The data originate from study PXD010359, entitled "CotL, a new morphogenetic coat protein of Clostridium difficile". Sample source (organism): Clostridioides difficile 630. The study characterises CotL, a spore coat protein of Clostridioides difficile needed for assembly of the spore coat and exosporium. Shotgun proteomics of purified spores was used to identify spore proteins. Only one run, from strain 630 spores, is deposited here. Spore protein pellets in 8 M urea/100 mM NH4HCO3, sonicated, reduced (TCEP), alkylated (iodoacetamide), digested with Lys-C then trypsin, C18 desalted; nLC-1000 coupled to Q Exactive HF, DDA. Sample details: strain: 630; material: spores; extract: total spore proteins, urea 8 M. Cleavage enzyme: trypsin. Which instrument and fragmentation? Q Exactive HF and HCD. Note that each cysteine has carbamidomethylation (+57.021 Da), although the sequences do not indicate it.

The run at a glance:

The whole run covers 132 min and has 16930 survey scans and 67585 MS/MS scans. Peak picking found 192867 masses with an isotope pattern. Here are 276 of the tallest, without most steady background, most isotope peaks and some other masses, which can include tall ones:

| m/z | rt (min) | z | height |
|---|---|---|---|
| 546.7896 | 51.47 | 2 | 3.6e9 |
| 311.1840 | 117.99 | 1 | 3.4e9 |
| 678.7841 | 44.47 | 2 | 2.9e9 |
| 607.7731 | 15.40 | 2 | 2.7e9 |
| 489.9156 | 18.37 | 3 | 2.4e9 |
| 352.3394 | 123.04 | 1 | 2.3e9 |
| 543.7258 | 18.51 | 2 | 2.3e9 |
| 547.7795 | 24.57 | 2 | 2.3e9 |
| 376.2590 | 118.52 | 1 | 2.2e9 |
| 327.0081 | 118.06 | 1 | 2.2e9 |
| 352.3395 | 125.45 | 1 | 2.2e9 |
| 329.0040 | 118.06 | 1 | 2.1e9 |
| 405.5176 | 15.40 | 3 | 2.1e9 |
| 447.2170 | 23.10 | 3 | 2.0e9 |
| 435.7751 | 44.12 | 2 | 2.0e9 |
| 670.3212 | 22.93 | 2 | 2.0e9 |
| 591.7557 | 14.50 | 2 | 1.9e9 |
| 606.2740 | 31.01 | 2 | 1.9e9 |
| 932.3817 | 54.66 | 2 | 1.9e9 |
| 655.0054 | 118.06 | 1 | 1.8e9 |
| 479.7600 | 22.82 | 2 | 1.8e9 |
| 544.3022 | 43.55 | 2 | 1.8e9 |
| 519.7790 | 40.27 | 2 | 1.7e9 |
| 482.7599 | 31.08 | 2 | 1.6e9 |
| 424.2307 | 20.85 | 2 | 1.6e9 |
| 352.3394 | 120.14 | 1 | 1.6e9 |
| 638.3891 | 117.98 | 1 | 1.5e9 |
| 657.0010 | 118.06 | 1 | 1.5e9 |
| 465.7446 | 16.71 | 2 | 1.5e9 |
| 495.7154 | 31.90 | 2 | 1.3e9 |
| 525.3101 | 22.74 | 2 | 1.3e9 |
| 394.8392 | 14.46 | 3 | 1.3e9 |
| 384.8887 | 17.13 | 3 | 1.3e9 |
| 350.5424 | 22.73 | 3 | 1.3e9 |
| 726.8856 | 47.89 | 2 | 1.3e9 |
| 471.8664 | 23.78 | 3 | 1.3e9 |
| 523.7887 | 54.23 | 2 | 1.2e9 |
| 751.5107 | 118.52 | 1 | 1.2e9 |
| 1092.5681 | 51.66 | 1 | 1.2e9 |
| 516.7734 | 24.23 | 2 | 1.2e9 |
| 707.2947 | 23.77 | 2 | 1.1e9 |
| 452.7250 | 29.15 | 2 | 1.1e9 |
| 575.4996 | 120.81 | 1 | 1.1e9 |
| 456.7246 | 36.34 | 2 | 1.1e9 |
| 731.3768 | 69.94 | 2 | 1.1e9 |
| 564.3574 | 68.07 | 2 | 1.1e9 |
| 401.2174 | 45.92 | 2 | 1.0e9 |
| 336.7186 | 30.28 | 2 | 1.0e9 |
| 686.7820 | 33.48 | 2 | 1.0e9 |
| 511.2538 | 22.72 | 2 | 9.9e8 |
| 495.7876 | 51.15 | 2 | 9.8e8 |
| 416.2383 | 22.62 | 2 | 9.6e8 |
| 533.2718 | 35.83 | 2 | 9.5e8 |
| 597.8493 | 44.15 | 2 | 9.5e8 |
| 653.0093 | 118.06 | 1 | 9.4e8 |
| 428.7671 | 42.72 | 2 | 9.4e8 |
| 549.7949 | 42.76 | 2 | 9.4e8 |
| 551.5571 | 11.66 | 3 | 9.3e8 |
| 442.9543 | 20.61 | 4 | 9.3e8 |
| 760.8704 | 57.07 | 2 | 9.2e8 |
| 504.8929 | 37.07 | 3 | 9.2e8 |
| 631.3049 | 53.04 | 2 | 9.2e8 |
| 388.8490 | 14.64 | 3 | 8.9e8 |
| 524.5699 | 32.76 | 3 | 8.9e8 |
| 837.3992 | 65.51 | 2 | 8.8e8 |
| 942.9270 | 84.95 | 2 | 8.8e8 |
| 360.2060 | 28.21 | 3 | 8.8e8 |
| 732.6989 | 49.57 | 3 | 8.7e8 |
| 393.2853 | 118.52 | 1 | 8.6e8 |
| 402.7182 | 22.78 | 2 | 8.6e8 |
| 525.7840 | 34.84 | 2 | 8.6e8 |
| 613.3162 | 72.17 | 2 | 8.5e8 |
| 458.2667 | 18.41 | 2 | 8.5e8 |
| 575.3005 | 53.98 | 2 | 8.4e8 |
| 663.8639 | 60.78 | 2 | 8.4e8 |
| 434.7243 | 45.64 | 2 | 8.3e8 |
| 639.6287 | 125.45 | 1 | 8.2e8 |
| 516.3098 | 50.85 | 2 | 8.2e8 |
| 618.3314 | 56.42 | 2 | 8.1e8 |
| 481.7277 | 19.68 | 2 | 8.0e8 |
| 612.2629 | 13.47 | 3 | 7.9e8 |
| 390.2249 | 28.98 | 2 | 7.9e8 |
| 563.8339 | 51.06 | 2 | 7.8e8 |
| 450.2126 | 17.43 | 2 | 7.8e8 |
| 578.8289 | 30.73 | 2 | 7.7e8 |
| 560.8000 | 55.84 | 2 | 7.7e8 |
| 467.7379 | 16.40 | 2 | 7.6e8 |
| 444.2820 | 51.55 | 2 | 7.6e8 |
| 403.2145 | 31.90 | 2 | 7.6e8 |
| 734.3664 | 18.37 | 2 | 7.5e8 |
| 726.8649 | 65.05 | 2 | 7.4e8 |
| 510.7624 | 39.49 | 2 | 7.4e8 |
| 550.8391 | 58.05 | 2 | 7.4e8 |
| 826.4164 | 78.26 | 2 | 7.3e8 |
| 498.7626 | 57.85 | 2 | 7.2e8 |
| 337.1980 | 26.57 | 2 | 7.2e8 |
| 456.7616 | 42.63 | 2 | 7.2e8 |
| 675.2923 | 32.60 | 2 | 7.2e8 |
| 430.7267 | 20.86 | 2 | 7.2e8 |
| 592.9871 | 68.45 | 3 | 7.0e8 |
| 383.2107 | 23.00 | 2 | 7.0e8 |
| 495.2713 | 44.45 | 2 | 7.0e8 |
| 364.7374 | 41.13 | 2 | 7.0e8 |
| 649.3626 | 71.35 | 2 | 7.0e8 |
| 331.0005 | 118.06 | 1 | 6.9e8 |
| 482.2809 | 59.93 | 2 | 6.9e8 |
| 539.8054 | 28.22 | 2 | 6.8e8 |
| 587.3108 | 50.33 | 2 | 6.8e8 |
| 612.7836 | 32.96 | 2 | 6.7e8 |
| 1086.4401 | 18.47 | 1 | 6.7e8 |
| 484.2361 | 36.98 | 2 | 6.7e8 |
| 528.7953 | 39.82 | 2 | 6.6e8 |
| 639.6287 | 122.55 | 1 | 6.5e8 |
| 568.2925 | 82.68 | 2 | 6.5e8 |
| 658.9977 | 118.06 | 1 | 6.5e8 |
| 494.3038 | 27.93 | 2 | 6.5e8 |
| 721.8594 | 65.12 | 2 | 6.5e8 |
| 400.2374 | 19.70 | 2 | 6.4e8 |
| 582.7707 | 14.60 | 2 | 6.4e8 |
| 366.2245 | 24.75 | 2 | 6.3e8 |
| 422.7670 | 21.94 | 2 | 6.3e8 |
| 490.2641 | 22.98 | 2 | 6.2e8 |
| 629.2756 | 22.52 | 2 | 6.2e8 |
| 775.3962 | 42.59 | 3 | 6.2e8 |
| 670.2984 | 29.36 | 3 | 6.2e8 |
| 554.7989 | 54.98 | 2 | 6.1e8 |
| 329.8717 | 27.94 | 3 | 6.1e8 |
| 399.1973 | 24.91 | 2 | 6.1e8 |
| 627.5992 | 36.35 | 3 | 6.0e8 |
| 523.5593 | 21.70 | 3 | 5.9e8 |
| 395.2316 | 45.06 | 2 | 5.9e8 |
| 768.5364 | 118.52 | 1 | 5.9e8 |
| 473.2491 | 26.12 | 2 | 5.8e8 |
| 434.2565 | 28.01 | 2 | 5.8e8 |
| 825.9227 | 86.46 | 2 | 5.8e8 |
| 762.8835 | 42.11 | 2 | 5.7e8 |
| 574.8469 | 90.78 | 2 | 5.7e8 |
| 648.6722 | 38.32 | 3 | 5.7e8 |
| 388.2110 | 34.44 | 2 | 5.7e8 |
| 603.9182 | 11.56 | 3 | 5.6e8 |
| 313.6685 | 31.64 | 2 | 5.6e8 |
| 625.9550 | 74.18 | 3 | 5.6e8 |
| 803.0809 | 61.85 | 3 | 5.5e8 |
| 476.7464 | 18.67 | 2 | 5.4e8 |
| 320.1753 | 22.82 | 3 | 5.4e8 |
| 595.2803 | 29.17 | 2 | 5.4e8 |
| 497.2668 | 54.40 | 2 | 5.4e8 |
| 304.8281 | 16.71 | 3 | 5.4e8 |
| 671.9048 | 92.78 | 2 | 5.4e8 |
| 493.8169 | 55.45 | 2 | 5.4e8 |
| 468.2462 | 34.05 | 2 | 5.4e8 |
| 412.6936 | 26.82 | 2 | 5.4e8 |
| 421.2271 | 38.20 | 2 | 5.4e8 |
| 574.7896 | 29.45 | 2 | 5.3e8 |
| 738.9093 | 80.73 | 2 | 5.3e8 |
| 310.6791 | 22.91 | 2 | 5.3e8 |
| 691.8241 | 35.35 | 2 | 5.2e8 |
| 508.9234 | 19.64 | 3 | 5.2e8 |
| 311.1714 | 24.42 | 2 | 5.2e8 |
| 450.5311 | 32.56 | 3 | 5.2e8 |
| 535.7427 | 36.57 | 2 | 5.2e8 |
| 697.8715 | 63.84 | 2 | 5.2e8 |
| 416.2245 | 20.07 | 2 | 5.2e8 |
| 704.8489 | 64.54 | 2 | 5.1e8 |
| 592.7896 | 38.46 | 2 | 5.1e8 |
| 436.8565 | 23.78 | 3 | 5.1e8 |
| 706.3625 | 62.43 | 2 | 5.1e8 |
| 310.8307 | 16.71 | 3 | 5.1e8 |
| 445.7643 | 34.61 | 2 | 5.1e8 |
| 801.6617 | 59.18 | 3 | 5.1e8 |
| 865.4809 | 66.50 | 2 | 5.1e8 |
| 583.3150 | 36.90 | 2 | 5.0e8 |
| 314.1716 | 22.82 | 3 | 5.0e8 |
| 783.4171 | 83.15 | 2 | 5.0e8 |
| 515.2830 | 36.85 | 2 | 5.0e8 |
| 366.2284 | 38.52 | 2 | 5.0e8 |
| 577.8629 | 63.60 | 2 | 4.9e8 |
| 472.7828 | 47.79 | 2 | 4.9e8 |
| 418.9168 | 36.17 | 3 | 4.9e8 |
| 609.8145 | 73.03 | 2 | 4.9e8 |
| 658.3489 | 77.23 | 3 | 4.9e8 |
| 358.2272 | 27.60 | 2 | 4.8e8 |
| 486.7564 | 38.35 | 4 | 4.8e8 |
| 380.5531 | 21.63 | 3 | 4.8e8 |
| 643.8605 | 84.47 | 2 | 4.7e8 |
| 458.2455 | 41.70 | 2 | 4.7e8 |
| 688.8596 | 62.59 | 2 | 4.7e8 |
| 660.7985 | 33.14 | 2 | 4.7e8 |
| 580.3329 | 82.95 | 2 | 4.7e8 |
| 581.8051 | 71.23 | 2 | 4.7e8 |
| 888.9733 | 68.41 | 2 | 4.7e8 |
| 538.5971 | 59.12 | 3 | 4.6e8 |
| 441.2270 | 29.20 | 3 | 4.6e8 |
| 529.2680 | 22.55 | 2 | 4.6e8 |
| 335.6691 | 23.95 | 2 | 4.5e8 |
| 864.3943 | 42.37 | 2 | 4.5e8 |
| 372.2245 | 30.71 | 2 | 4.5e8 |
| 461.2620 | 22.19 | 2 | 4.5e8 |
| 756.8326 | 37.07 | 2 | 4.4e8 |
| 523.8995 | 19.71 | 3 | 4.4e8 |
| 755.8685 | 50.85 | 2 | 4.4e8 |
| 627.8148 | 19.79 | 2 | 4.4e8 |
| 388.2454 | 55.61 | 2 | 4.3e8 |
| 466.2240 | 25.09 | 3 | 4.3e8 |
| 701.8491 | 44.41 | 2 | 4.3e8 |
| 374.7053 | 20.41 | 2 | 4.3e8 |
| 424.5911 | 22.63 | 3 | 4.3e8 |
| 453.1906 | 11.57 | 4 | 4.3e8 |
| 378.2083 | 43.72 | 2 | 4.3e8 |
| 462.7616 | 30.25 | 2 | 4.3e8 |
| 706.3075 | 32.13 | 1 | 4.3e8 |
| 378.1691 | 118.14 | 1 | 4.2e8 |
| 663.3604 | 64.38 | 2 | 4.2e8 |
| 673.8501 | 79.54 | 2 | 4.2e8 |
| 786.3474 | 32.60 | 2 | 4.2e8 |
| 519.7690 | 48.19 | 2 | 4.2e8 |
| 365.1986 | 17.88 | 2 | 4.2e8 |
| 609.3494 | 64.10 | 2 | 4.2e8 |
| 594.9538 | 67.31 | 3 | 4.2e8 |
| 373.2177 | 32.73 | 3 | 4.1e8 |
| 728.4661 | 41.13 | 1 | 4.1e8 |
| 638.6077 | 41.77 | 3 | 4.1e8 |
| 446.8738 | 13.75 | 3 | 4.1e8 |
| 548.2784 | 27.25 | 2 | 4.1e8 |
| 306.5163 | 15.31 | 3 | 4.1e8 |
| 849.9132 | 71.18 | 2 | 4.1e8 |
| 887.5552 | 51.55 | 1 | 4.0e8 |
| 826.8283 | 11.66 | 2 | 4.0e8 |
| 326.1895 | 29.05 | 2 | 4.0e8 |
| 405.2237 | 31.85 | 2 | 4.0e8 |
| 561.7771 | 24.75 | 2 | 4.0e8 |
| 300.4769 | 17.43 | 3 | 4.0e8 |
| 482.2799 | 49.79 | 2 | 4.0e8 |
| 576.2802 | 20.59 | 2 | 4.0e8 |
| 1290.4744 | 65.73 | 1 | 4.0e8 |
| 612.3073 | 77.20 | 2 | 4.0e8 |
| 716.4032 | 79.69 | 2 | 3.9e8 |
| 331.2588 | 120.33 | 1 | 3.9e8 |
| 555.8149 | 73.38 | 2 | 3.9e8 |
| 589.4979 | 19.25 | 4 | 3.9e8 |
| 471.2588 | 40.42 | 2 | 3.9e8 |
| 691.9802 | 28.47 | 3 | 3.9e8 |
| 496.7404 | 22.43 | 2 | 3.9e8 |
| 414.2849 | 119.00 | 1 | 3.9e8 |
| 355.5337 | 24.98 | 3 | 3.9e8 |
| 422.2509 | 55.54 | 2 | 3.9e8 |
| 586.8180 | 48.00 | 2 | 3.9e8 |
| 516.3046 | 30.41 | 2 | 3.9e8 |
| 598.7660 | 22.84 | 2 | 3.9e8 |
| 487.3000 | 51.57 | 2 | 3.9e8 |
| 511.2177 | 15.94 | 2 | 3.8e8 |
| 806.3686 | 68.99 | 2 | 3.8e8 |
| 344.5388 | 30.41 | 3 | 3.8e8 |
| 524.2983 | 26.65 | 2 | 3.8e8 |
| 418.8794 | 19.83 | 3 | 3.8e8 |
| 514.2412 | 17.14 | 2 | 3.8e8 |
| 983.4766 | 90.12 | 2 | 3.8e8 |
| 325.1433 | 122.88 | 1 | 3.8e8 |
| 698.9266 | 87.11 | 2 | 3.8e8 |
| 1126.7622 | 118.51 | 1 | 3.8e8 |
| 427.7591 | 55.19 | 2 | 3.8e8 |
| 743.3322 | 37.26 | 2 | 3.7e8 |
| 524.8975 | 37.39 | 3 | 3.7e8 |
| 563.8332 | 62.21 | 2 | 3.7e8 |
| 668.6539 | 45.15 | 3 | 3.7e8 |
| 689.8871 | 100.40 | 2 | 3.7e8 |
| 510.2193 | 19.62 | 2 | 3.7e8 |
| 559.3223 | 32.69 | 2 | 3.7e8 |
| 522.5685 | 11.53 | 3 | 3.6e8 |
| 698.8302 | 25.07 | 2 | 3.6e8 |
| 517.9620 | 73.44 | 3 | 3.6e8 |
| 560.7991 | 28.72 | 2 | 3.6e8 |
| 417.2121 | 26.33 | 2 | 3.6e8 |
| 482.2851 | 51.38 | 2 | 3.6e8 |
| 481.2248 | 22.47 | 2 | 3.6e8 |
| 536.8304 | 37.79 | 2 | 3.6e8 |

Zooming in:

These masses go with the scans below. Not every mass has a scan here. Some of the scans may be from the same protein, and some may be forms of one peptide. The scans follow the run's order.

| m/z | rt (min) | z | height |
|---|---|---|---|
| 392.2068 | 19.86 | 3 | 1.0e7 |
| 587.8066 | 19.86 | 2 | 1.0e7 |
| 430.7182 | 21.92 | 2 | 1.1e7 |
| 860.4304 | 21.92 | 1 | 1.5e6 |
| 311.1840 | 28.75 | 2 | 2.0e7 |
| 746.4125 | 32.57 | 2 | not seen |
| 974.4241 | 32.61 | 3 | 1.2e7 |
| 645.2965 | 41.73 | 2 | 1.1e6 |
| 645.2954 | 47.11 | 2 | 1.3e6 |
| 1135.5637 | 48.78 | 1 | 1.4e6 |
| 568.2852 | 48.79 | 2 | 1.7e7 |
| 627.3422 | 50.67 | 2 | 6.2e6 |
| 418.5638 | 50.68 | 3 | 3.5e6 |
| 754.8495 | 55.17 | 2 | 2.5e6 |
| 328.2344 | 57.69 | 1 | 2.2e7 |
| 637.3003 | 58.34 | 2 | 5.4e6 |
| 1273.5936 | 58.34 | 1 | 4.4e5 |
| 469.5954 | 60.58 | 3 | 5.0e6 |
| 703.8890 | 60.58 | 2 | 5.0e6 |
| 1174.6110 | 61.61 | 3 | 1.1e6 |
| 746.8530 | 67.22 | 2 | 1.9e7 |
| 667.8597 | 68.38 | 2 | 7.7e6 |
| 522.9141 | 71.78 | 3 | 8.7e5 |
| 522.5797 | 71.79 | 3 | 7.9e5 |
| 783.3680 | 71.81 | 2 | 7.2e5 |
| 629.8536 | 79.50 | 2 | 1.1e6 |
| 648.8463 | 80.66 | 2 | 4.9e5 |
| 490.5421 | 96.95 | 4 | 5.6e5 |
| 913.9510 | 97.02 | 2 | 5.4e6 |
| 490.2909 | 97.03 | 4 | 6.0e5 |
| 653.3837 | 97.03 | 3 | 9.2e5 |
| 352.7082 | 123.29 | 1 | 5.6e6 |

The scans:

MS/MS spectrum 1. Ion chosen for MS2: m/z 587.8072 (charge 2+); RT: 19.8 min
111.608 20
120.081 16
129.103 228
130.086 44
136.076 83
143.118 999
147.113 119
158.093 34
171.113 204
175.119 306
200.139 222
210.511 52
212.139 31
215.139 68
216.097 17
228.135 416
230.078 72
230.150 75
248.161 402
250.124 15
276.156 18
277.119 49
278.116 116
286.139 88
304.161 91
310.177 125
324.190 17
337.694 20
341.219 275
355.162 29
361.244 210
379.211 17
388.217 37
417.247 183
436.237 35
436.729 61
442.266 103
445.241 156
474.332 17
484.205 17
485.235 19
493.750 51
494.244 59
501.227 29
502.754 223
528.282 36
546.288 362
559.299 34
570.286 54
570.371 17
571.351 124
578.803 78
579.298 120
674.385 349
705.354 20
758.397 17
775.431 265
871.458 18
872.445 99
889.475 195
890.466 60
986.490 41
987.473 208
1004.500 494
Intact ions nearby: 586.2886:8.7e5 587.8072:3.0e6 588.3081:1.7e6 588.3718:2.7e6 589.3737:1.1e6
Proposed sequence: GIDNTKEIER, confident
Protein: Phenylalanyl-tRNA synthetase beta chain (CD630_17640, Q186X2)
Assigned peaks: 143.118 = a2+, 158.093 = y1-NH3+, 171.113 = b2+, 175.119 = y1+, 212.139 = int TK-H2O, 216.097 = int NT, 230.078 = int DN, 230.150 = int TK, 286.139 = b3+, 304.161 = y2+, 337.694 = y5++, 379.211 = y6-H2O++, 388.217 = y6++, 417.247 = y3+, 436.729 = y7-NH3++, 445.241 = y7++, 484.205 = b5-NH3+, 493.750 = y8-H2O++, 494.244 = y8-NH3++, 501.227 = b5+, 502.754 = y8++, 528.282 = y4-H2O+, 546.288 = y4+, 559.299 = y9++, 578.803 = p-H2O++, 579.298 = p-NH3++, 674.385 = y5+, 758.397 = y6-NH3+, 775.431 = y6+, 871.458 = b8+, 872.445 = y7-NH3+, 889.475 = y7+, 986.490 = y8-H2O+, 987.473 = y8-NH3+, 1004.500 = y8+

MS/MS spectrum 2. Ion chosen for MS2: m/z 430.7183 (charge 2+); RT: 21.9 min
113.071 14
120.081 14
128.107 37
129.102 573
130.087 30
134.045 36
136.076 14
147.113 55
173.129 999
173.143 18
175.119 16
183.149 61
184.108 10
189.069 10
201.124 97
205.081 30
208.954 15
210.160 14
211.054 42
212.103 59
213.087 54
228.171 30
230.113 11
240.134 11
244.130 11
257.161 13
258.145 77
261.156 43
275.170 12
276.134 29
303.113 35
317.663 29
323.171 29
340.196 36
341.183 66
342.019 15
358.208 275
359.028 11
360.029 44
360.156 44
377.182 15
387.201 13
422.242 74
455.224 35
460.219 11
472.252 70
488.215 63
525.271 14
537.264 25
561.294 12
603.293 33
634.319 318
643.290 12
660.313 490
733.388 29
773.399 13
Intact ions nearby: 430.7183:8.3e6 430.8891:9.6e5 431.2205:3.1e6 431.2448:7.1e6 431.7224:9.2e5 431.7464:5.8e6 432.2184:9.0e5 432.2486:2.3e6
Proposed sequence: SLGMNPNK, confident
Protein: Phenylalanyl-tRNA synthetase beta chain (CD630_17640, Q186X2)
Assigned peaks: 129.102 = y1-H2O+, 130.087 = y1-NH3+, 147.113 = y1+, 173.129 = a2+, 184.108 = int NP-CO, 189.069 = int GM, 201.124 = b2+, 212.103 = int NP, 240.134 = b3-H2O+, 244.130 = y2-NH3+, 258.145 = b3+, 261.156 = y2+, 303.113 = int GMN, 340.196 = y3-H2O+, 341.183 = y3-NH3+, 358.208 = y3+, 387.201 = y7++, 455.224 = y4-NH3+, 472.252 = y4+, 603.293 = y5+, 643.290 = y6-NH3+, 660.313 = y6+, 773.399 = y7+

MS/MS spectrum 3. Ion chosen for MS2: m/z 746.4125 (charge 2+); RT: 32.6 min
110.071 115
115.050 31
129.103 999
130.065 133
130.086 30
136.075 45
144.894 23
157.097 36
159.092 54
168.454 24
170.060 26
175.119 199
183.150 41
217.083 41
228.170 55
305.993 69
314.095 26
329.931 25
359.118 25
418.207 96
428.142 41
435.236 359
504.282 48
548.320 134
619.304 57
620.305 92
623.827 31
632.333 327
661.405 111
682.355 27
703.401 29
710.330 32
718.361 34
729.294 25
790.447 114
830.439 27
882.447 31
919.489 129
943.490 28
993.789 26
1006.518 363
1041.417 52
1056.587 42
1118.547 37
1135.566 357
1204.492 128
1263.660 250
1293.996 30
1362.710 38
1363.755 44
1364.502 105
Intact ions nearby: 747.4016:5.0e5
Proposed sequence: KVKESEEIIPYR picked at isotope +1, confident
Protein: Phenylalanyl-tRNA synthetase beta chain (CD630_17640, Q186X2)
Assigned peaks: 136.075 = imm Y, 175.119 = y1+, 217.083 = int ES, 228.170 = b2+, 418.207 = y3-NH3+, 435.236 = y3+, 548.320 = y4+, 632.333 = y10++, 661.405 = y5+, 790.447 = y6+, 919.489 = y7+, 1006.518 = y8+, 1056.587 = b9+, 1118.547 = y9-NH3+, 1135.566 = y9+, 1263.660 = y10+

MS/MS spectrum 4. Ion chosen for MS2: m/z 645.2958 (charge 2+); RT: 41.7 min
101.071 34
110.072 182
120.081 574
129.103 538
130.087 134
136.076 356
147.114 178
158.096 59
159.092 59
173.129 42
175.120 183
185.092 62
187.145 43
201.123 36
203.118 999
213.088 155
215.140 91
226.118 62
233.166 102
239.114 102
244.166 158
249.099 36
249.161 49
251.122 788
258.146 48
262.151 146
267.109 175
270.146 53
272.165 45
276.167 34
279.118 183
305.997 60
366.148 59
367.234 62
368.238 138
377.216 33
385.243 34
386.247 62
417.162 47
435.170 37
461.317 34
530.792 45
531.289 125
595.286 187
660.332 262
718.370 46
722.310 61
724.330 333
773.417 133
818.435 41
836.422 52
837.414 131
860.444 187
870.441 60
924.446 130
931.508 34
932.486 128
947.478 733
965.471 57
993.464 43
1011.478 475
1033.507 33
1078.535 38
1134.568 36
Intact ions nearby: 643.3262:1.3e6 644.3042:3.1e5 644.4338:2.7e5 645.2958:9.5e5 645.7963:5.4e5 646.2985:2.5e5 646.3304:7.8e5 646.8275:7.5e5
Proposed sequence: FMSSIEAM[Oxidation]TTR, confident
Protein: Phenylalanyl-tRNA synthetase beta chain (CD630_17640, Q186X2)
Assigned peaks: 120.081 = imm F, 175.120 = y1+, 251.122 = a2+, 276.167 = y2+, 279.118 = b2+, 366.148 = b3+, 377.216 = y3+, 435.170 = b4-H2O+, 531.289 = y5-CH4SO+, 595.286 = y5+, 660.332 = y6-CH4SO+, 724.330 = y6+, 773.417 = y7-CH4SO+, 837.414 = y7+, 860.444 = y8-CH4SO+, 924.446 = y8+, 947.478 = y9-CH4SO+, 993.464 = y9-H2O+, 1011.478 = y9+

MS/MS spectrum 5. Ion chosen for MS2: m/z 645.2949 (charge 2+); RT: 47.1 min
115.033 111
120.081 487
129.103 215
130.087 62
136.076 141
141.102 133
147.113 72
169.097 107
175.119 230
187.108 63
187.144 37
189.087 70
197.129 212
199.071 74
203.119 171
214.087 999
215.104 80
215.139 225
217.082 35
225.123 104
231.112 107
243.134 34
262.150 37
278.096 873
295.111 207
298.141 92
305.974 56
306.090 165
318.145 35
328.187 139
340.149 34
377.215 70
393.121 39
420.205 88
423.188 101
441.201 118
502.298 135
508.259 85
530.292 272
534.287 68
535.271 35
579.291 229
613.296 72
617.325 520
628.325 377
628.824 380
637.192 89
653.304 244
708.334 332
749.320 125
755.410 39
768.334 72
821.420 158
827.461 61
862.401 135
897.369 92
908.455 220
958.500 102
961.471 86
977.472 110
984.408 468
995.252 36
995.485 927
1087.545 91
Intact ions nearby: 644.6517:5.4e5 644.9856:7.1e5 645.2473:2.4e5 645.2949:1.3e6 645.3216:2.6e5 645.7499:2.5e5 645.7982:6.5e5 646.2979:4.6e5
Proposed sequence: FM[Oxidation]SSIEAMTTR, confident
Protein: Phenylalanyl-tRNA synthetase beta chain (CD630_17640, Q186X2)
Assigned peaks: 120.081 = imm F, 175.119 = y1+, 231.112 = b2-CH4SO+, 295.111 = b2+, 318.145 = b3-CH4SO+, 377.215 = y3+, 508.259 = y4+, 579.291 = y5+, 613.296 = p-CH4SO++, 708.334 = y6+, 821.420 = y7+, 908.455 = y8+, 977.472 = y9-H2O+, 995.485 = y9+

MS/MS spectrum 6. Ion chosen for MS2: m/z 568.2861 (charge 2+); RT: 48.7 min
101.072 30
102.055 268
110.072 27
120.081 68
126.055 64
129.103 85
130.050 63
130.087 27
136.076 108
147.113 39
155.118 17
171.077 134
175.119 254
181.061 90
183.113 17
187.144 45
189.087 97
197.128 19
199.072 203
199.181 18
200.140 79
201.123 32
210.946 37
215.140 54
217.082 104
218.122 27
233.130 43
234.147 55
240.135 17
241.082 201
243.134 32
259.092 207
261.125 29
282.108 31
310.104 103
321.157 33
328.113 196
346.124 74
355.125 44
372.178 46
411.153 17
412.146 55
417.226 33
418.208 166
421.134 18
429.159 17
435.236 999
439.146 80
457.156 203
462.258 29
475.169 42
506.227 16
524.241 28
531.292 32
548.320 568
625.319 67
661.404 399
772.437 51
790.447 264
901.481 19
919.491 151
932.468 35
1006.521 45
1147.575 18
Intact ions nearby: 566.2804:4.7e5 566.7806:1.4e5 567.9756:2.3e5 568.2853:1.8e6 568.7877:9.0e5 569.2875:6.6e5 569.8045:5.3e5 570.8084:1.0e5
Proposed sequence: ESEEIIPYR, confident
Protein: Phenylalanyl-tRNA synthetase beta chain (CD630_17640, Q186X2)
Assigned peaks: 102.055 = a1+, 136.076 = imm Y, 175.119 = y1+, 189.087 = a2+, 199.072 = b2-H2O+, 215.140 = int EI-CO, 217.082 = b2+, 233.130 = int PY-CO, 241.082 = int EE-H2O, 243.134 = int EI, 259.092 = int EE, 261.125 = int PY, 321.157 = y2-NH3+, 328.113 = b3-H2O+, 346.124 = b3+, 372.178 = int EEI, 417.226 = y3-H2O+, 418.208 = y3-NH3+, 435.236 = y3+, 457.156 = b4-H2O+, 475.169 = b4+, 531.292 = y4-NH3+, 548.320 = y4+, 661.404 = y5+, 772.437 = y6-H2O+, 790.447 = y6+, 901.481 = y7-H2O+, 919.491 = y7+, 1006.521 = y8+

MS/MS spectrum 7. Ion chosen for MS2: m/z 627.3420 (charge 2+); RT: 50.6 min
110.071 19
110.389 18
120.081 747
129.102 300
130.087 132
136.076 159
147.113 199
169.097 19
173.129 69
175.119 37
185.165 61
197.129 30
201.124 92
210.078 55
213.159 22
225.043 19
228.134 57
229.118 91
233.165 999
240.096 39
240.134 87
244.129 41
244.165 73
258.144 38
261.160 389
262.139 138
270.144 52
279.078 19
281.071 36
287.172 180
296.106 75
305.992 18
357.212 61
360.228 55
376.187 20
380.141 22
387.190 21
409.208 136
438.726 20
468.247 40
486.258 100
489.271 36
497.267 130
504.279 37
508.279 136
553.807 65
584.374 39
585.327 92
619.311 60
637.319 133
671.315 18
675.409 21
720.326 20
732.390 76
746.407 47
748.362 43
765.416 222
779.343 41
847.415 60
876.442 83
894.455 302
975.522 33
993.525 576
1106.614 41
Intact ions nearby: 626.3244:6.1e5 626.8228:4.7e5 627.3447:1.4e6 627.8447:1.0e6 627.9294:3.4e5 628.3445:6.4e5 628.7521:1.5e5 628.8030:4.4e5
Proposed sequence: FIVEKEVFDK, confident
Protein: Phenylalanyl-tRNA synthetase beta chain (CD630_17640, Q186X2)
Assigned peaks: 120.081 = imm F, 129.102 = y1-H2O+, 130.087 = y1-NH3+, 147.113 = y1+, 185.165 = int IV-CO, 201.124 = int VE-CO, 213.159 = int IV, 229.118 = int VE, 233.165 = a2+, 240.134 = int EK-H2O, 244.129 = y2-H2O+, 258.144 = int EK, 261.160 = b2+, 262.139 = y2+, 357.212 = int VEK, 360.228 = b3+, 376.187 = int EVF, 387.190 = int EKE, 409.208 = y3+, 438.726 = y7-H2O++, 486.258 = int VEKE, 489.271 = b4+, 497.267 = y8++, 504.279 = int KEVF, 508.279 = y4+, 553.807 = y9++, 619.311 = y5-H2O+, 637.319 = y5+, 746.407 = b6+, 765.416 = y6+, 876.442 = y7-H2O+, 894.455 = y7+, 975.522 = b8-NH3+, 993.525 = y8+, 1106.614 = y9+

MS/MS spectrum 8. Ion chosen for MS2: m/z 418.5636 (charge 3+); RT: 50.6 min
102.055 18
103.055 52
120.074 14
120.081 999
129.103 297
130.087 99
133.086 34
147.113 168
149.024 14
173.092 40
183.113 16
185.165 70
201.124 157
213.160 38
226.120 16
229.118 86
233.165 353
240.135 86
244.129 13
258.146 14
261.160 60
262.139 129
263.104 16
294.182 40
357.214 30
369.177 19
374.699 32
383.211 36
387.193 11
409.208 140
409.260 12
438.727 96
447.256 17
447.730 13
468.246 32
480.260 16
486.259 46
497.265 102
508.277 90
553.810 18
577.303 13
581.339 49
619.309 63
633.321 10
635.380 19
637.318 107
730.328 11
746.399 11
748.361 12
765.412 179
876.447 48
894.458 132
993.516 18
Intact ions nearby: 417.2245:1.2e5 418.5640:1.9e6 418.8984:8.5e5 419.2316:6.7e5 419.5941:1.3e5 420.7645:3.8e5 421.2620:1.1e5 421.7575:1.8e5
Same neutral mass as scan 7, in a different charge state and at about the same time. Shared peaks include scan 7's y3+, y4+, y5+, y6+, y7+, y8+, y8++ and y9++.
Proposed sequence: FIVEKEVFDK, confident
Protein: Phenylalanyl-tRNA synthetase beta chain (CD630_17640, Q186X2)
Assigned peaks: 102.055 = imm E, 120.081 = imm F, 129.103 = y1-H2O+, 130.087 = y1-NH3+, 147.113 = y1+, 185.165 = int IV-CO, 201.124 = int VE-CO, 213.160 = int IV, 229.118 = int VE, 233.165 = a2+, 240.135 = int EK-H2O, 244.129 = y2-H2O+, 258.146 = int EK, 261.160 = b2+, 262.139 = y2+, 263.104 = int FD, 357.214 = int VEK, 374.699 = y6-NH3++, 383.211 = y6++, 409.208 = y3+, 438.727 = y7-H2O++, 447.730 = y7++, 497.265 = y8++, 508.277 = y4+, 553.810 = y9++, 619.309 = y5-H2O+, 637.318 = y5+, 746.399 = b6+, 765.412 = y6+, 876.447 = y7-H2O+, 894.458 = y7+, 993.516 = y8+

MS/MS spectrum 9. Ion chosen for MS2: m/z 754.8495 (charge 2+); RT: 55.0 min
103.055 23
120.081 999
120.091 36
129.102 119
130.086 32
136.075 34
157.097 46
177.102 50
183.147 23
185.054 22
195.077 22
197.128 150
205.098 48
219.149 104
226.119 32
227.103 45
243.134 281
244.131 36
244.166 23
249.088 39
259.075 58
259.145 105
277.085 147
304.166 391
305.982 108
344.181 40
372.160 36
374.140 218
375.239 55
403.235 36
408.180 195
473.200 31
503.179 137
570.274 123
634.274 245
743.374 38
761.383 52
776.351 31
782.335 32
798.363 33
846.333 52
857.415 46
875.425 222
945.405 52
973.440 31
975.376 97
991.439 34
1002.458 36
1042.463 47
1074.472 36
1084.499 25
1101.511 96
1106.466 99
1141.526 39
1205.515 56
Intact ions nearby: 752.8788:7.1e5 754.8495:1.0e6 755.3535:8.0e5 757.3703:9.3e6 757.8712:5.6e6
Proposed sequence: VGFVDKDNPEM[Oxidation]EI, confident
Protein: Phenylalanyl-tRNA synthetase beta chain (CD630_17640, Q186X2)
Assigned peaks: 120.081 = imm F, 129.102 = a2+, 157.097 = b2+, 177.102 = int GF-CO, 205.098 = int GF, 227.103 = int PE, 243.134 = y2-H2O+, 244.131 = int DK, 249.088 = int EM[Oxidation]-CO, 259.075 = int EM[Oxidation]-H2O, 277.085 = int EM[Oxidation], 304.166 = b3+, 344.181 = y3-CH4SO+, 374.140 = int PEM[Oxidation], 375.239 = a4+, 403.235 = b4+, 408.180 = y3+, 473.200 = int DKDN, 503.179 = int PEM[Oxidation]E, 570.274 = y5-CH4SO+, 634.274 = y5+, 743.374 = b7-H2O+, 761.383 = b7+, 857.415 = b8-H2O+, 875.425 = b8+, 991.439 = y8+, 1042.463 = y9-CH4SO+, 1084.499 = b10-NH3+, 1101.511 = b10+, 1106.466 = y9+

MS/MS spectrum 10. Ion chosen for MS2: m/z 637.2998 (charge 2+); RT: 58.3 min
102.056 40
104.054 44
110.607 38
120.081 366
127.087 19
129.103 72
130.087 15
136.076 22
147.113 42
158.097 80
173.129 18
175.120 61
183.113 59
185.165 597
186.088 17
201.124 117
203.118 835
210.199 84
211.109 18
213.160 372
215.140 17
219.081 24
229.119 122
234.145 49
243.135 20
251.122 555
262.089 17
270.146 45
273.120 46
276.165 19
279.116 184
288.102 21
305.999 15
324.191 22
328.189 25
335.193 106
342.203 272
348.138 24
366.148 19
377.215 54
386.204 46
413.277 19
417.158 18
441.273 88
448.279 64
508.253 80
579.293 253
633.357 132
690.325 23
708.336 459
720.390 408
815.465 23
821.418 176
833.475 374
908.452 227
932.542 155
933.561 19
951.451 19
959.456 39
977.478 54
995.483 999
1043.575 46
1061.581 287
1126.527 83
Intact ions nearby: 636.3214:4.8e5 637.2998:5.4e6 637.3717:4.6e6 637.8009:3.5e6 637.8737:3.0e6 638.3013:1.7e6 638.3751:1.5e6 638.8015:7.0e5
Compared with scan 5, the neutral mass is about 15.99 Da lighter. Shared peaks include that scan's y1+, y3+, y4+, y5+, y6+, y7+, y8+ and y9+. Shifted by that mass: that scan's b2+ to 279.116.
Proposed sequence: FMSSIEAMTTR, confident
Protein: Phenylalanyl-tRNA synthetase beta chain (CD630_17640, Q186X2)
Assigned peaks: 102.056 = imm E, 104.054 = imm M, 120.081 = imm F, 173.129 = int SI-CO, 175.120 = y1+, 183.113 = int SI-H2O, 201.124 = int SI, 215.140 = int IE-CO, 219.081 = int MS, 243.135 = int IE, 251.122 = a2+, 276.165 = y2+, 279.116 = b2+, 348.138 = b3-H2O+, 366.148 = b3+, 377.215 = y3+, 508.253 = y4+, 579.293 = y5+, 690.325 = y6-H2O+, 708.336 = y6+, 821.418 = y7+, 908.452 = y8+, 977.478 = y9-H2O+, 995.483 = y9+, 1126.527 = y10+
Looks chimeric with: LVEVISGQLTSK [z=2] - 147.113 = y1+, 213.160 = b2+, 234.145 = y2+, 335.193 = y3+, 342.203 = b3+, 441.273 = b4+, 448.279 = y4+, 633.357 = y6+, 720.390 = y7+, 833.475 = y8+, 932.542 = y9+, 1061.581 = y10+

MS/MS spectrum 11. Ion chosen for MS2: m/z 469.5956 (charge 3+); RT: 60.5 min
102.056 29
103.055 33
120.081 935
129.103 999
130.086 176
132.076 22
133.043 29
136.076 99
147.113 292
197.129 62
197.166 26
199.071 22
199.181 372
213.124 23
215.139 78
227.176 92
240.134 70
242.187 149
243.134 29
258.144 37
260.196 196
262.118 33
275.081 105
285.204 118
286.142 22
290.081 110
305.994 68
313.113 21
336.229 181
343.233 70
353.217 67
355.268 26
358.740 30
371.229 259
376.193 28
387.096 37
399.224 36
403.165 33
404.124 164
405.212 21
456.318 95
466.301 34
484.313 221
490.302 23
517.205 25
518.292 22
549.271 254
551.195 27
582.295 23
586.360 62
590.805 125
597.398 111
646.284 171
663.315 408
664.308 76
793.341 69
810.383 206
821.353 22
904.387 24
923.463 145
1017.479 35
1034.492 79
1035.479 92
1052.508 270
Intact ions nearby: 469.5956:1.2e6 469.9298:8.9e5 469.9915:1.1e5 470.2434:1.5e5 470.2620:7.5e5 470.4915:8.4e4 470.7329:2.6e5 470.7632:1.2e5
Proposed sequence: LLKEIFNCEIK, confident
Protein: Phenylalanyl-tRNA synthetase beta chain (CD630_17640, Q186X2)
Assigned peaks: 102.056 = imm E, 120.081 = imm F, 129.103 = y1-H2O+, 130.086 = y1-NH3+, 133.043 = imm C(cam), 147.113 = y1+, 199.181 = a2+, 215.139 = int EI-CO, 227.176 = b2+, 240.134 = int KE-H2O, 242.187 = y2-H2O+, 243.134 = int EI, 258.144 = int KE, 260.196 = y2+, 262.118 = int FN, 275.081 = int NC, 290.081 = int CE, 355.268 = b3+, 371.229 = y3-H2O+, 403.165 = int CEI, 404.124 = int NCE, 456.318 = a4+, 466.301 = b4-H2O+, 484.313 = b4+, 517.205 = int NCEI, 549.271 = y4+, 551.195 = int FNCE, 582.295 = y9-NH3++, 590.805 = y9++, 597.398 = b5+, 646.284 = y5-NH3+, 663.315 = y5+, 810.383 = y6+, 923.463 = y7+, 1034.492 = y8-H2O+, 1035.479 = y8-NH3+, 1052.508 = y8+

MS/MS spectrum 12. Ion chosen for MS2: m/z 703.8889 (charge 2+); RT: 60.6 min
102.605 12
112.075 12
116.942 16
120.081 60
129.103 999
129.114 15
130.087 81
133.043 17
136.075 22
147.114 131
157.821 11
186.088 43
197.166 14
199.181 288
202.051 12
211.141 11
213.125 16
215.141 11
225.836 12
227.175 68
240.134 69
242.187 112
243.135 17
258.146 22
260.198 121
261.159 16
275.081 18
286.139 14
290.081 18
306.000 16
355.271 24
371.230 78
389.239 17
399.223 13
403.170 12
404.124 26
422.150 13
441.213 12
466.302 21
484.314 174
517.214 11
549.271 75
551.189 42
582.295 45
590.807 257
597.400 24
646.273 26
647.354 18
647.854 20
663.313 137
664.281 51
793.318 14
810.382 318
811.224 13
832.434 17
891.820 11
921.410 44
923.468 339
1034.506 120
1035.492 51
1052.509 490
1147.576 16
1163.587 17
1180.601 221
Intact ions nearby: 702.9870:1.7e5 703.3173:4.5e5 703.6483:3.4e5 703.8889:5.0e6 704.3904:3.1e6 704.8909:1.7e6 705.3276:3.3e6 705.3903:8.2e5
Same neutral mass as scan 11, at another charge and at about the same time. The peaks in common include that scan's y1+, y2+, y4+, y5+, y6+, y7+, y8+ and y9++.
Proposed sequence: LLKEIFNCEIK, confident
Protein: Phenylalanyl-tRNA synthetase beta chain (CD630_17640, Q186X2)
Assigned peaks: 120.081 = imm F, 129.103 = y1-H2O+, 130.087 = y1-NH3+, 133.043 = imm C(cam), 147.114 = y1+, 199.181 = a2+, 215.141 = int EI-CO, 227.175 = b2+, 240.134 = int KE-H2O, 242.187 = y2-H2O+, 243.135 = int EI, 258.146 = int KE, 260.198 = y2+, 261.159 = int IF, 275.081 = int NC, 290.081 = int CE, 355.271 = b3+, 371.230 = y3-H2O+, 389.239 = y3+, 404.124 = int NCE, 422.150 = int FNC, 466.302 = b4-H2O+, 484.314 = b4+, 549.271 = y4+, 551.189 = int FNCE, 582.295 = y9-NH3++, 590.807 = y9++, 597.400 = b5+, 647.354 = y10++, 647.854 = y10++ isotope, 663.313 = y5+, 810.382 = y6+, 923.468 = y7+, 1034.506 = y8-H2O+, 1035.492 = y8-NH3+, 1052.509 = y8+, 1147.576 = b9+, 1163.587 = y9-NH3+, 1180.601 = y9+

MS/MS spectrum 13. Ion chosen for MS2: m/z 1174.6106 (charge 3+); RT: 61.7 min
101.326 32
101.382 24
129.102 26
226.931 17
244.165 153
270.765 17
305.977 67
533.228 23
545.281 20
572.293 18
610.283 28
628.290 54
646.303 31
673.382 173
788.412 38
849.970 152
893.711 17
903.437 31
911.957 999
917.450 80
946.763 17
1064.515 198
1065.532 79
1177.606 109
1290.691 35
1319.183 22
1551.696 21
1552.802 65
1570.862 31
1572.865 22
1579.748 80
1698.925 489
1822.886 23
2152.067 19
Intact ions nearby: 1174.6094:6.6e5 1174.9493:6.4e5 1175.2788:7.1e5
Proposed sequence: unidentified

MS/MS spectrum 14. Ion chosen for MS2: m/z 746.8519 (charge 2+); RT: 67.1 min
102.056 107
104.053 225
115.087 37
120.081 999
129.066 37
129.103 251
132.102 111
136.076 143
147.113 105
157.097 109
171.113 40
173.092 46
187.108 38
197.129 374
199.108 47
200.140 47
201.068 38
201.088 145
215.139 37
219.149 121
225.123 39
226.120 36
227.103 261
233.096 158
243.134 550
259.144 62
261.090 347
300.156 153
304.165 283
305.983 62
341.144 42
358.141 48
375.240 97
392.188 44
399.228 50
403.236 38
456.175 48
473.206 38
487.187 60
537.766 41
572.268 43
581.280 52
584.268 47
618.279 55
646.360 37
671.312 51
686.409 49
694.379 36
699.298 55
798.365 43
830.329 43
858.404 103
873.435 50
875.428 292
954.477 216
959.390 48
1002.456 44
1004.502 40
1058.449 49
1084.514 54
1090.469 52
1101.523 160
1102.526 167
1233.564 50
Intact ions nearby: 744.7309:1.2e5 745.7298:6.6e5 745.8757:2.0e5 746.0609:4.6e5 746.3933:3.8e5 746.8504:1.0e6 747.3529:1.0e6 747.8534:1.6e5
Compared with scan 9, the neutral mass is about 16.00 Da lighter. Shared peaks include scan 9's b2+, b3+, b4+, b8+ and b10+. Shifted by that mass: that scan's y3+ to 392.188, y5+ to 618.279, y9+ to 1090.469.
Proposed sequence: VGFVDKDNPEMEI, confident
Protein: Phenylalanyl-tRNA synthetase beta chain (CD630_17640, Q186X2)
Assigned peaks: 102.056 = imm E, 104.053 = imm M, 120.081 = imm F, 129.103 = a2+, 132.102 = y1+, 157.097 = b2+, 199.108 = int PE-CO, 227.103 = int PE, 233.096 = int EM-CO, 243.134 = y2-H2O+, 261.090 = int EM, 304.165 = b3+, 341.144 = int NPE, 375.240 = a4+, 392.188 = y3+, 403.236 = b4+, 456.175 = int DNPE, 487.187 = int PEME, 618.279 = y5+, 646.360 = b6+, 830.329 = y7-NH3+, 858.404 = b8-NH3+, 875.428 = b8+, 954.477 = b9-H2O+, 1084.514 = b10-NH3+, 1090.469 = y9+, 1101.523 = b10+, 1102.526 = b10+ isotope

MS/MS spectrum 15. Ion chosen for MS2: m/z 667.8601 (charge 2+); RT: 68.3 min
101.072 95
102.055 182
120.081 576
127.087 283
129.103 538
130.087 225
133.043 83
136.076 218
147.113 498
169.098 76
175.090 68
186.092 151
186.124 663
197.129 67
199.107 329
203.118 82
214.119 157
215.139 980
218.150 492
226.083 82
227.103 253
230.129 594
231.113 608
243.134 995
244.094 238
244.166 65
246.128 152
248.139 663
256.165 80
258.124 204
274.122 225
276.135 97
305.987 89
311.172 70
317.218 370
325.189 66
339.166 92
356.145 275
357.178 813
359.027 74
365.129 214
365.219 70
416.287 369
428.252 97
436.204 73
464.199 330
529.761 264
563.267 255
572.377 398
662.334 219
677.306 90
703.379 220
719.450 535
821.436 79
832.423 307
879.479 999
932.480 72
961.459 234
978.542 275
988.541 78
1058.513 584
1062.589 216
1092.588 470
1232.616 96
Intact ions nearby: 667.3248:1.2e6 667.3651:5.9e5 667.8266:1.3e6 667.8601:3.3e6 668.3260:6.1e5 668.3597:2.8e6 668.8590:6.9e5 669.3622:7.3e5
Proposed sequence: LENVCFGVVVAK, confident
Protein: Phenylalanyl-tRNA synthetase beta chain (CD630_17640, Q186X2)
Assigned peaks: 102.055 = imm E, 120.081 = imm F, 129.103 = y1-H2O+, 130.087 = y1-NH3+, 133.043 = imm C(cam), 147.113 = y1+, 186.124 = int NV-CO, 214.119 = int NV, 215.139 = a2+, 218.150 = y2+, 226.083 = int EN-H2O, 243.134 = b2+, 244.094 = int EN, 256.165 = int GVV, 317.218 = y3+, 339.166 = b3-H2O+, 357.178 = b3+, 365.129 = int CFG, 416.287 = y4+, 464.199 = int VCFG, 572.377 = y6+, 719.450 = y7+, 879.479 = y8+, 978.542 = y9+, 1092.588 = y10+

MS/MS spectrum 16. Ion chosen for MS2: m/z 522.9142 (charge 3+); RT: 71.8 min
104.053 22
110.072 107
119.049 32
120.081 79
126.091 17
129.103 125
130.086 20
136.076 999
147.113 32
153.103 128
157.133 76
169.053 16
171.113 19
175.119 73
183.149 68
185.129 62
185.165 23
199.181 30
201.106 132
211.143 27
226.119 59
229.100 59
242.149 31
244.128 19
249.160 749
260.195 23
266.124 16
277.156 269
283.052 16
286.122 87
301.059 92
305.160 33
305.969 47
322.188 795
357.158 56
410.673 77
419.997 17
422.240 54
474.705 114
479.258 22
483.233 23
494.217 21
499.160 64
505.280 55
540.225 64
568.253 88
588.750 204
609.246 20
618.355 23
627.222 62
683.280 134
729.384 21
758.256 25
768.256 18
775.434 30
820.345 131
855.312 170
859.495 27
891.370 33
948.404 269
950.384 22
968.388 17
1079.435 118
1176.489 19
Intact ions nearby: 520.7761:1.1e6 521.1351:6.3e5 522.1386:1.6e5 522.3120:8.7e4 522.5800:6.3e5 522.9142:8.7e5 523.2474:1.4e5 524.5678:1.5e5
Proposed sequence: YLLPMGAHDMDFR picked at isotope +1, confident
Protein: Phenylalanyl-tRNA synthetase beta chain (CD630_17640, Q186X2)
Assigned peaks: 104.053 = imm M, 110.072 = imm H, 120.081 = imm F, 136.076 = imm Y, 175.119 = y1+, 183.149 = int LP-CO, 201.106 = int PM-CO, 211.143 = int LP, 229.100 = int PM, 249.160 = a2+, 266.124 = int GAH, 277.156 = b2+, 286.122 = int PMG, 305.160 = y2-NH3+, 322.188 = y2+, 357.158 = int PMGA, 410.673 = y6++, 474.705 = y8++, 494.217 = int PMGAH, 499.160 = int HDMD, 540.225 = y9++, 568.253 = y4+, 588.750 = y10++, 609.246 = int PMGAHD, 683.280 = y5+, 820.345 = y6+, 891.370 = y7+, 948.404 = y8+, 1079.435 = y9+, 1176.489 = y10+

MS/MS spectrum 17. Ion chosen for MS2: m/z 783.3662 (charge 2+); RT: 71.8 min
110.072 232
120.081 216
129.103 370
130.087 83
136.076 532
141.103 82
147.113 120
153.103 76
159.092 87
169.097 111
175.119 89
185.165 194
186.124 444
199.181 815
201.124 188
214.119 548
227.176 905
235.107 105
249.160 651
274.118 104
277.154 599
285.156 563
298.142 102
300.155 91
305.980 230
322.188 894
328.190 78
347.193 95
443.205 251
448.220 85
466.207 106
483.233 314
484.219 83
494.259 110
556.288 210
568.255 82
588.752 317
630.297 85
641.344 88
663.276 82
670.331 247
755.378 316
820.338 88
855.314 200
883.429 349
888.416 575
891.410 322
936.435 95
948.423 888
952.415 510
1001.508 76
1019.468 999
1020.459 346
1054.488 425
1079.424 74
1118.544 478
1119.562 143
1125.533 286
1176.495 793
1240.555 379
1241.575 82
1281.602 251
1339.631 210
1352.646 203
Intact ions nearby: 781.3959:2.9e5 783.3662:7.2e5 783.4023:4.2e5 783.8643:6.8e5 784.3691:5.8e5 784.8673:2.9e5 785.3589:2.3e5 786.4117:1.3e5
Proposed sequence: YLLPMGAHDMDFR, fairly confident
Protein: Phenylalanyl-tRNA synthetase beta chain (CD630_17640, Q186X2)
Assigned peaks: 110.072 = imm H, 120.081 = imm F, 136.076 = imm Y, 175.119 = y1+, 249.160 = a2+, 277.154 = b2+, 322.188 = y2+, 568.255 = y4+, 588.752 = y10++, 820.338 = y6+, 1176.495 = y10+

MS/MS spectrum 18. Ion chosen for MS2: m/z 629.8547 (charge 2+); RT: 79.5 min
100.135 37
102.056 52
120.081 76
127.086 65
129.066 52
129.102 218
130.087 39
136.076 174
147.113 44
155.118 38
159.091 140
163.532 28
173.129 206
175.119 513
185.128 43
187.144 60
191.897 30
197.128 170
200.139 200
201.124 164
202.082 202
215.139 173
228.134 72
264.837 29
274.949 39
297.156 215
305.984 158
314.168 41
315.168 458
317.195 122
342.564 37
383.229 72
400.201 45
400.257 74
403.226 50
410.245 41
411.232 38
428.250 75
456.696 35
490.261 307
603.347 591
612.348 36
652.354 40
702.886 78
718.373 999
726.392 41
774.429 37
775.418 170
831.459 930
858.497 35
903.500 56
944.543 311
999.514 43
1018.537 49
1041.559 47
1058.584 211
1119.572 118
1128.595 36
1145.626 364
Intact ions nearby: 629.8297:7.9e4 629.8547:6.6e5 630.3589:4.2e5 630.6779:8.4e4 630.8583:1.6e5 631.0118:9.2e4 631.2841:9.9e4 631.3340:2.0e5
Proposed sequence: ISNLLDISIDR, confident
Protein: Phenylalanyl-tRNA synthetase beta chain (CD630_17640, Q186X2)
Assigned peaks: 173.129 = a2+, 175.119 = y1+, 200.139 = int NL-CO, 201.124 = b2+, 202.082 = int SN, 228.134 = int NL, 297.156 = b3-H2O+, 315.168 = b3+, 400.257 = a4+, 403.226 = y3+, 410.245 = b4-H2O+, 428.250 = b4+, 490.261 = y4+, 603.347 = y5+, 718.373 = y6+, 831.459 = y7+, 944.543 = y8+, 1041.559 = y9-NH3+, 1058.584 = y9+, 1128.595 = y10-NH3+, 1145.626 = y10+

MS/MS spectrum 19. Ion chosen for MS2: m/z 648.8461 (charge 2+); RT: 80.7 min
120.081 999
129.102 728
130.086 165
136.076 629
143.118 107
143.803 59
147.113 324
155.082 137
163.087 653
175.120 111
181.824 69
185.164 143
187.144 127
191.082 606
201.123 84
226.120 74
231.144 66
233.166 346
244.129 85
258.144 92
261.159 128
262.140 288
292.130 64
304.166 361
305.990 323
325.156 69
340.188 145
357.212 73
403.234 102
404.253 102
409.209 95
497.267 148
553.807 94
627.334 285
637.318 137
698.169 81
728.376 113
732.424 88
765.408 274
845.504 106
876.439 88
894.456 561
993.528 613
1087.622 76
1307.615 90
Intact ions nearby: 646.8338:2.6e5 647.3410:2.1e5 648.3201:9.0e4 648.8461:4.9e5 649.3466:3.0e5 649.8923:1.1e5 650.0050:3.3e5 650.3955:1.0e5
Relative to scan 7, this peptide measures about 43.01 Da heavier. Recurring here: that scan's y2+, y3+, y5+, y6+, y7+, y8+, y8++ and y9++. Moved by the same mass: scan 7's b2+ to 304.166, b3+ to 403.234.
Proposed sequence: [Carbamyl]-FIVEKEVFDK, fairly confident
Protein: Phenylalanyl-tRNA synthetase beta chain (CD630_17640, Q186X2)
Assigned peaks: 120.081 = imm F, 129.102 = y1-H2O+, 130.086 = y1-NH3+, 147.113 = y1+, 163.087 = a1+, 191.082 = b1+, 244.129 = y2-H2O+, 258.144 = int EK, 262.140 = y2+, 304.166 = b2+, 357.212 = int VEK, 403.234 = b3+, 409.209 = y3+, 497.267 = y8++, 553.807 = y9++, 637.318 = y5+, 765.408 = y6+, 876.439 = y7-H2O+, 894.456 = y7+, 993.528 = y8+

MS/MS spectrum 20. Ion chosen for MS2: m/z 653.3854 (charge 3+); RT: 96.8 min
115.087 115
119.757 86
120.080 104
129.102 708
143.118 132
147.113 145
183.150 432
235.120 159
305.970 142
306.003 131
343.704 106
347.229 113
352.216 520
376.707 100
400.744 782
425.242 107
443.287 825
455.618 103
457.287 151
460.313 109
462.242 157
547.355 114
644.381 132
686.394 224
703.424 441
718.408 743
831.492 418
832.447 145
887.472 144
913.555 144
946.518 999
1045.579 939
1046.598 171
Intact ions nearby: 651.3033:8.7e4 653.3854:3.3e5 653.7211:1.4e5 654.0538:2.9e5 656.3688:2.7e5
Proposed sequence: KLPHINPIVDLGNSISLK, confident
Protein: Phenylalanyl-tRNA synthetase beta chain (CD630_17640, Q186X2)
Assigned peaks: 129.102 = y1-H2O+, 147.113 = y1+, 235.120 = int PH, 343.704 = b6-NH3++, 347.229 = y3+, 352.216 = b6++, 400.744 = b7++, 425.242 = int PIVD, 443.287 = y4-NH3+, 457.287 = b8++, 460.313 = y4+, 686.394 = b6-NH3+, 703.424 = b6+, 718.408 = y7+, 831.492 = y8+, 913.555 = b8+, 946.518 = y9+, 1045.579 = y10+

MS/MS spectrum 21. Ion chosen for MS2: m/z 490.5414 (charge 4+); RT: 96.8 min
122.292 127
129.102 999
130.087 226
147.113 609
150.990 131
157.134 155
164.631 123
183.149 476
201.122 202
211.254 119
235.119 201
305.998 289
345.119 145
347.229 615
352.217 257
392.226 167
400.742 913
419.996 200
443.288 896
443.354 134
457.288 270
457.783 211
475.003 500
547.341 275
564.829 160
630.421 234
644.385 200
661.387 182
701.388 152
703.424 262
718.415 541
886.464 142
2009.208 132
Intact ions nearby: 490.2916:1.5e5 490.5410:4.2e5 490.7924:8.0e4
Proposed sequence: KLPHINPIVDLGNSISLK picked at isotope +1, fairly confident
Protein: Phenylalanyl-tRNA synthetase beta chain (CD630_17640, Q186X2)
Assigned peaks: 129.102 = y1-H2O+, 130.087 = y1-NH3+, 147.113 = y1+, 201.122 = int SI, 235.119 = int PH, 347.229 = y3+, 352.217 = b6++, 392.226 = b7-NH3++, 400.742 = b7++, 443.288 = y4-NH3+, 457.288 = b8++, 547.341 = y5+, 661.387 = y6+, 701.388 = y7-NH3+, 703.424 = b6+, 718.415 = y7+

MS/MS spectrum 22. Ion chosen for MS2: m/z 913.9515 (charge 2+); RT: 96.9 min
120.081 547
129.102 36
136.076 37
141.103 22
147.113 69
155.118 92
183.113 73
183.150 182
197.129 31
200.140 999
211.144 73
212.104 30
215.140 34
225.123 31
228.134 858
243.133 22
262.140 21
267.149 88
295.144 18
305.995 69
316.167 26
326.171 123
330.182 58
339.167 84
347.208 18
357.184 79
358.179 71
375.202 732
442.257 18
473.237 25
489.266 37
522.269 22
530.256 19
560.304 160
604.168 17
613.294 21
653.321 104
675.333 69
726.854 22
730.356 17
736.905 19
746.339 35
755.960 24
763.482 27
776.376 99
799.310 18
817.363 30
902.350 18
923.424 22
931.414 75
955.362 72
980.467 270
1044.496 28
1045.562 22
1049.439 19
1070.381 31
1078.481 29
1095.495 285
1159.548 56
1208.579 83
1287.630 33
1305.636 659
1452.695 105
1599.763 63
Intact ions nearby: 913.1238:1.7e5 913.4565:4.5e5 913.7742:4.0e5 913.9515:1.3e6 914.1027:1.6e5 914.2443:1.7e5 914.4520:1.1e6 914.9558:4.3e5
Proposed sequence: NIFFPIDGFTDANLDK, confident
Protein: Phenylalanyl-tRNA synthetase beta chain (CD630_17640, Q186X2)
Assigned peaks: 120.081 = imm F, 129.102 = y1-H2O+, 147.113 = y1+, 183.150 = int PI-CO, 200.140 = a2+, 211.144 = int PI, 228.134 = b2+, 262.140 = y2+, 267.149 = int FF-CO, 295.144 = int FF, 326.171 = int PID, 347.208 = a3+, 358.179 = b3-NH3+, 375.202 = b3+, 473.237 = int FPID, 489.266 = y4+, 522.269 = b4+, 560.304 = y5+, 653.321 = y12++, 675.333 = y6+, 726.854 = y13++, 776.376 = y7+, 980.467 = y9+, 1095.495 = y10+, 1208.579 = y11+, 1287.630 = y12-H2O+, 1305.636 = y12+, 1452.695 = b13+, 1599.763 = y14+

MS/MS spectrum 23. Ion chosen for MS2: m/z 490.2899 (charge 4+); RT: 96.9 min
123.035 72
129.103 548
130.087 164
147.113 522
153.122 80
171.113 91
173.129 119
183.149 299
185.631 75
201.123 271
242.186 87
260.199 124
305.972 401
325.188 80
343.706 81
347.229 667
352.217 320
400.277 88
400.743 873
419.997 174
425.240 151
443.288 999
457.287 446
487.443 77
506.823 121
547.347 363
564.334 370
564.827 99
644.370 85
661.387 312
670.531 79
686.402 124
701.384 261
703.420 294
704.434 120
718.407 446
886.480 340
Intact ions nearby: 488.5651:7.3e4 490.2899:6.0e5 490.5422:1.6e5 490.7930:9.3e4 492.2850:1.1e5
Same neutral mass as scan 20, in a different charge state and at about the same time. Shared peaks include that scan's b6+, b6++, b7++, b8++, y1+, y3+ and y7+.
Proposed sequence: KLPHINPIVDLGNSISLK, confident
Protein: Phenylalanyl-tRNA synthetase beta chain (CD630_17640, Q186X2)
Assigned peaks: 129.103 = y1-H2O+, 130.087 = y1-NH3+, 147.113 = y1+, 171.113 = int LG, 173.129 = int SI-CO, 201.123 = int SI, 242.186 = b2+, 260.199 = y2+, 325.188 = int INP, 343.706 = b6-NH3++, 347.229 = y3+, 352.217 = b6++, 400.743 = b7++, 425.240 = int PIVD, 443.288 = y4-NH3+, 457.287 = b8++, 506.823 = b9++, 547.347 = y5+, 564.334 = b10++, 644.370 = y6-NH3+, 661.387 = y6+, 686.402 = b6-NH3+, 701.384 = y7-NH3+, 703.420 = b6+, 718.407 = y7+

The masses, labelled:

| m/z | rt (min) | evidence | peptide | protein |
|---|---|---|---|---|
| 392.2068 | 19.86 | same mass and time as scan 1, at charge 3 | GIDNTKEIER | Phenylalanyl-tRNA synthetase beta chain (Q186X2) |
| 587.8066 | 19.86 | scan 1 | GIDNTKEIER | Phenylalanyl-tRNA synthetase beta chain (Q186X2) |
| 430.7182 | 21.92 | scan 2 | SLGMNPNK | Phenylalanyl-tRNA synthetase beta chain (Q186X2) |
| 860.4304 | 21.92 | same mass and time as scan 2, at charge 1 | SLGMNPNK | Phenylalanyl-tRNA synthetase beta chain (Q186X2) |
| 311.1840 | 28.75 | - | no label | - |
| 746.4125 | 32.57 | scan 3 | KVKESEEIIPYR picked at isotope +1 | Phenylalanyl-tRNA synthetase beta chain (Q186X2) |
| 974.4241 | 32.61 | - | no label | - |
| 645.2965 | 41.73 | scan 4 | FMSSIEAM[Oxidation]TTR | Phenylalanyl-tRNA synthetase beta chain (Q186X2) |
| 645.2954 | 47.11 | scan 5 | FM[Oxidation]SSIEAMTTR | Phenylalanyl-tRNA synthetase beta chain (Q186X2) |
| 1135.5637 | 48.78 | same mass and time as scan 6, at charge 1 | ESEEIIPYR | Phenylalanyl-tRNA synthetase beta chain (Q186X2) |
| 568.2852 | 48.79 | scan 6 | ESEEIIPYR | Phenylalanyl-tRNA synthetase beta chain (Q186X2) |
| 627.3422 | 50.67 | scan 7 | FIVEKEVFDK | Phenylalanyl-tRNA synthetase beta chain (Q186X2) |
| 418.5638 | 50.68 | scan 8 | FIVEKEVFDK | Phenylalanyl-tRNA synthetase beta chain (Q186X2) |
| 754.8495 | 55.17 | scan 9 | VGFVDKDNPEM[Oxidation]EI | Phenylalanyl-tRNA synthetase beta chain (Q186X2) |
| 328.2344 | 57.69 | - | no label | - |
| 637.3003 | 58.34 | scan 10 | FMSSIEAMTTR | Phenylalanyl-tRNA synthetase beta chain (Q186X2) |
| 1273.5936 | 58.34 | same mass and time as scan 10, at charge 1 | FMSSIEAMTTR | Phenylalanyl-tRNA synthetase beta chain (Q186X2) |
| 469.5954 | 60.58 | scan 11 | LLKEIFNCEIK | Phenylalanyl-tRNA synthetase beta chain (Q186X2) |
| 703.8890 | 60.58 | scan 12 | LLKEIFNCEIK | Phenylalanyl-tRNA synthetase beta chain (Q186X2) |
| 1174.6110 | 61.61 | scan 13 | no label | - |
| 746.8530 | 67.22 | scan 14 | VGFVDKDNPEMEI | Phenylalanyl-tRNA synthetase beta chain (Q186X2) |
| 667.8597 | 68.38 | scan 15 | LENVCFGVVVAK | Phenylalanyl-tRNA synthetase beta chain (Q186X2) |
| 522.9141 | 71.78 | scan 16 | YLLPMGAHDMDFR picked at isotope +1 | Phenylalanyl-tRNA synthetase beta chain (Q186X2) |
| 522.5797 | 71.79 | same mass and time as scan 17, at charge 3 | YLLPMGAHDMDFR | Phenylalanyl-tRNA synthetase beta chain (Q186X2) |
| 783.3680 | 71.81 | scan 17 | YLLPMGAHDMDFR | Phenylalanyl-tRNA synthetase beta chain (Q186X2) |
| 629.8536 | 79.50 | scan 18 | ISNLLDISIDR | Phenylalanyl-tRNA synthetase beta chain (Q186X2) |
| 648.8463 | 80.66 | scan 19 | [Carbamyl]-FIVEKEVFDK | Phenylalanyl-tRNA synthetase beta chain (Q186X2) |
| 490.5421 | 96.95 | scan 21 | KLPHINPIVDLGNSISLK picked at isotope +1 | Phenylalanyl-tRNA synthetase beta chain (Q186X2) |
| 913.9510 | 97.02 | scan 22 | NIFFPIDGFTDANLDK | Phenylalanyl-tRNA synthetase beta chain (Q186X2) |
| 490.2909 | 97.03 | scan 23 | KLPHINPIVDLGNSISLK | Phenylalanyl-tRNA synthetase beta chain (Q186X2) |
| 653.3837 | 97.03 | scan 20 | KLPHINPIVDLGNSISLK | Phenylalanyl-tRNA synthetase beta chain (Q186X2) |
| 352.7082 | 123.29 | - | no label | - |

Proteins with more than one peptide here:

- Scans 1, 2, 3, 4, 5, 6, 7, 8, 9, 10, 11, 12, 14, 15, 16, 17, 18, 19, 20, 21, 22 and 23: 13 peptides of Phenylalanyl-tRNA synthetase beta chain (CD630_17640, Q186X2). These scans cover residues 3-45, 54-65, 70-88, 94-124, 184-199 and 210-233 of its 233 residues.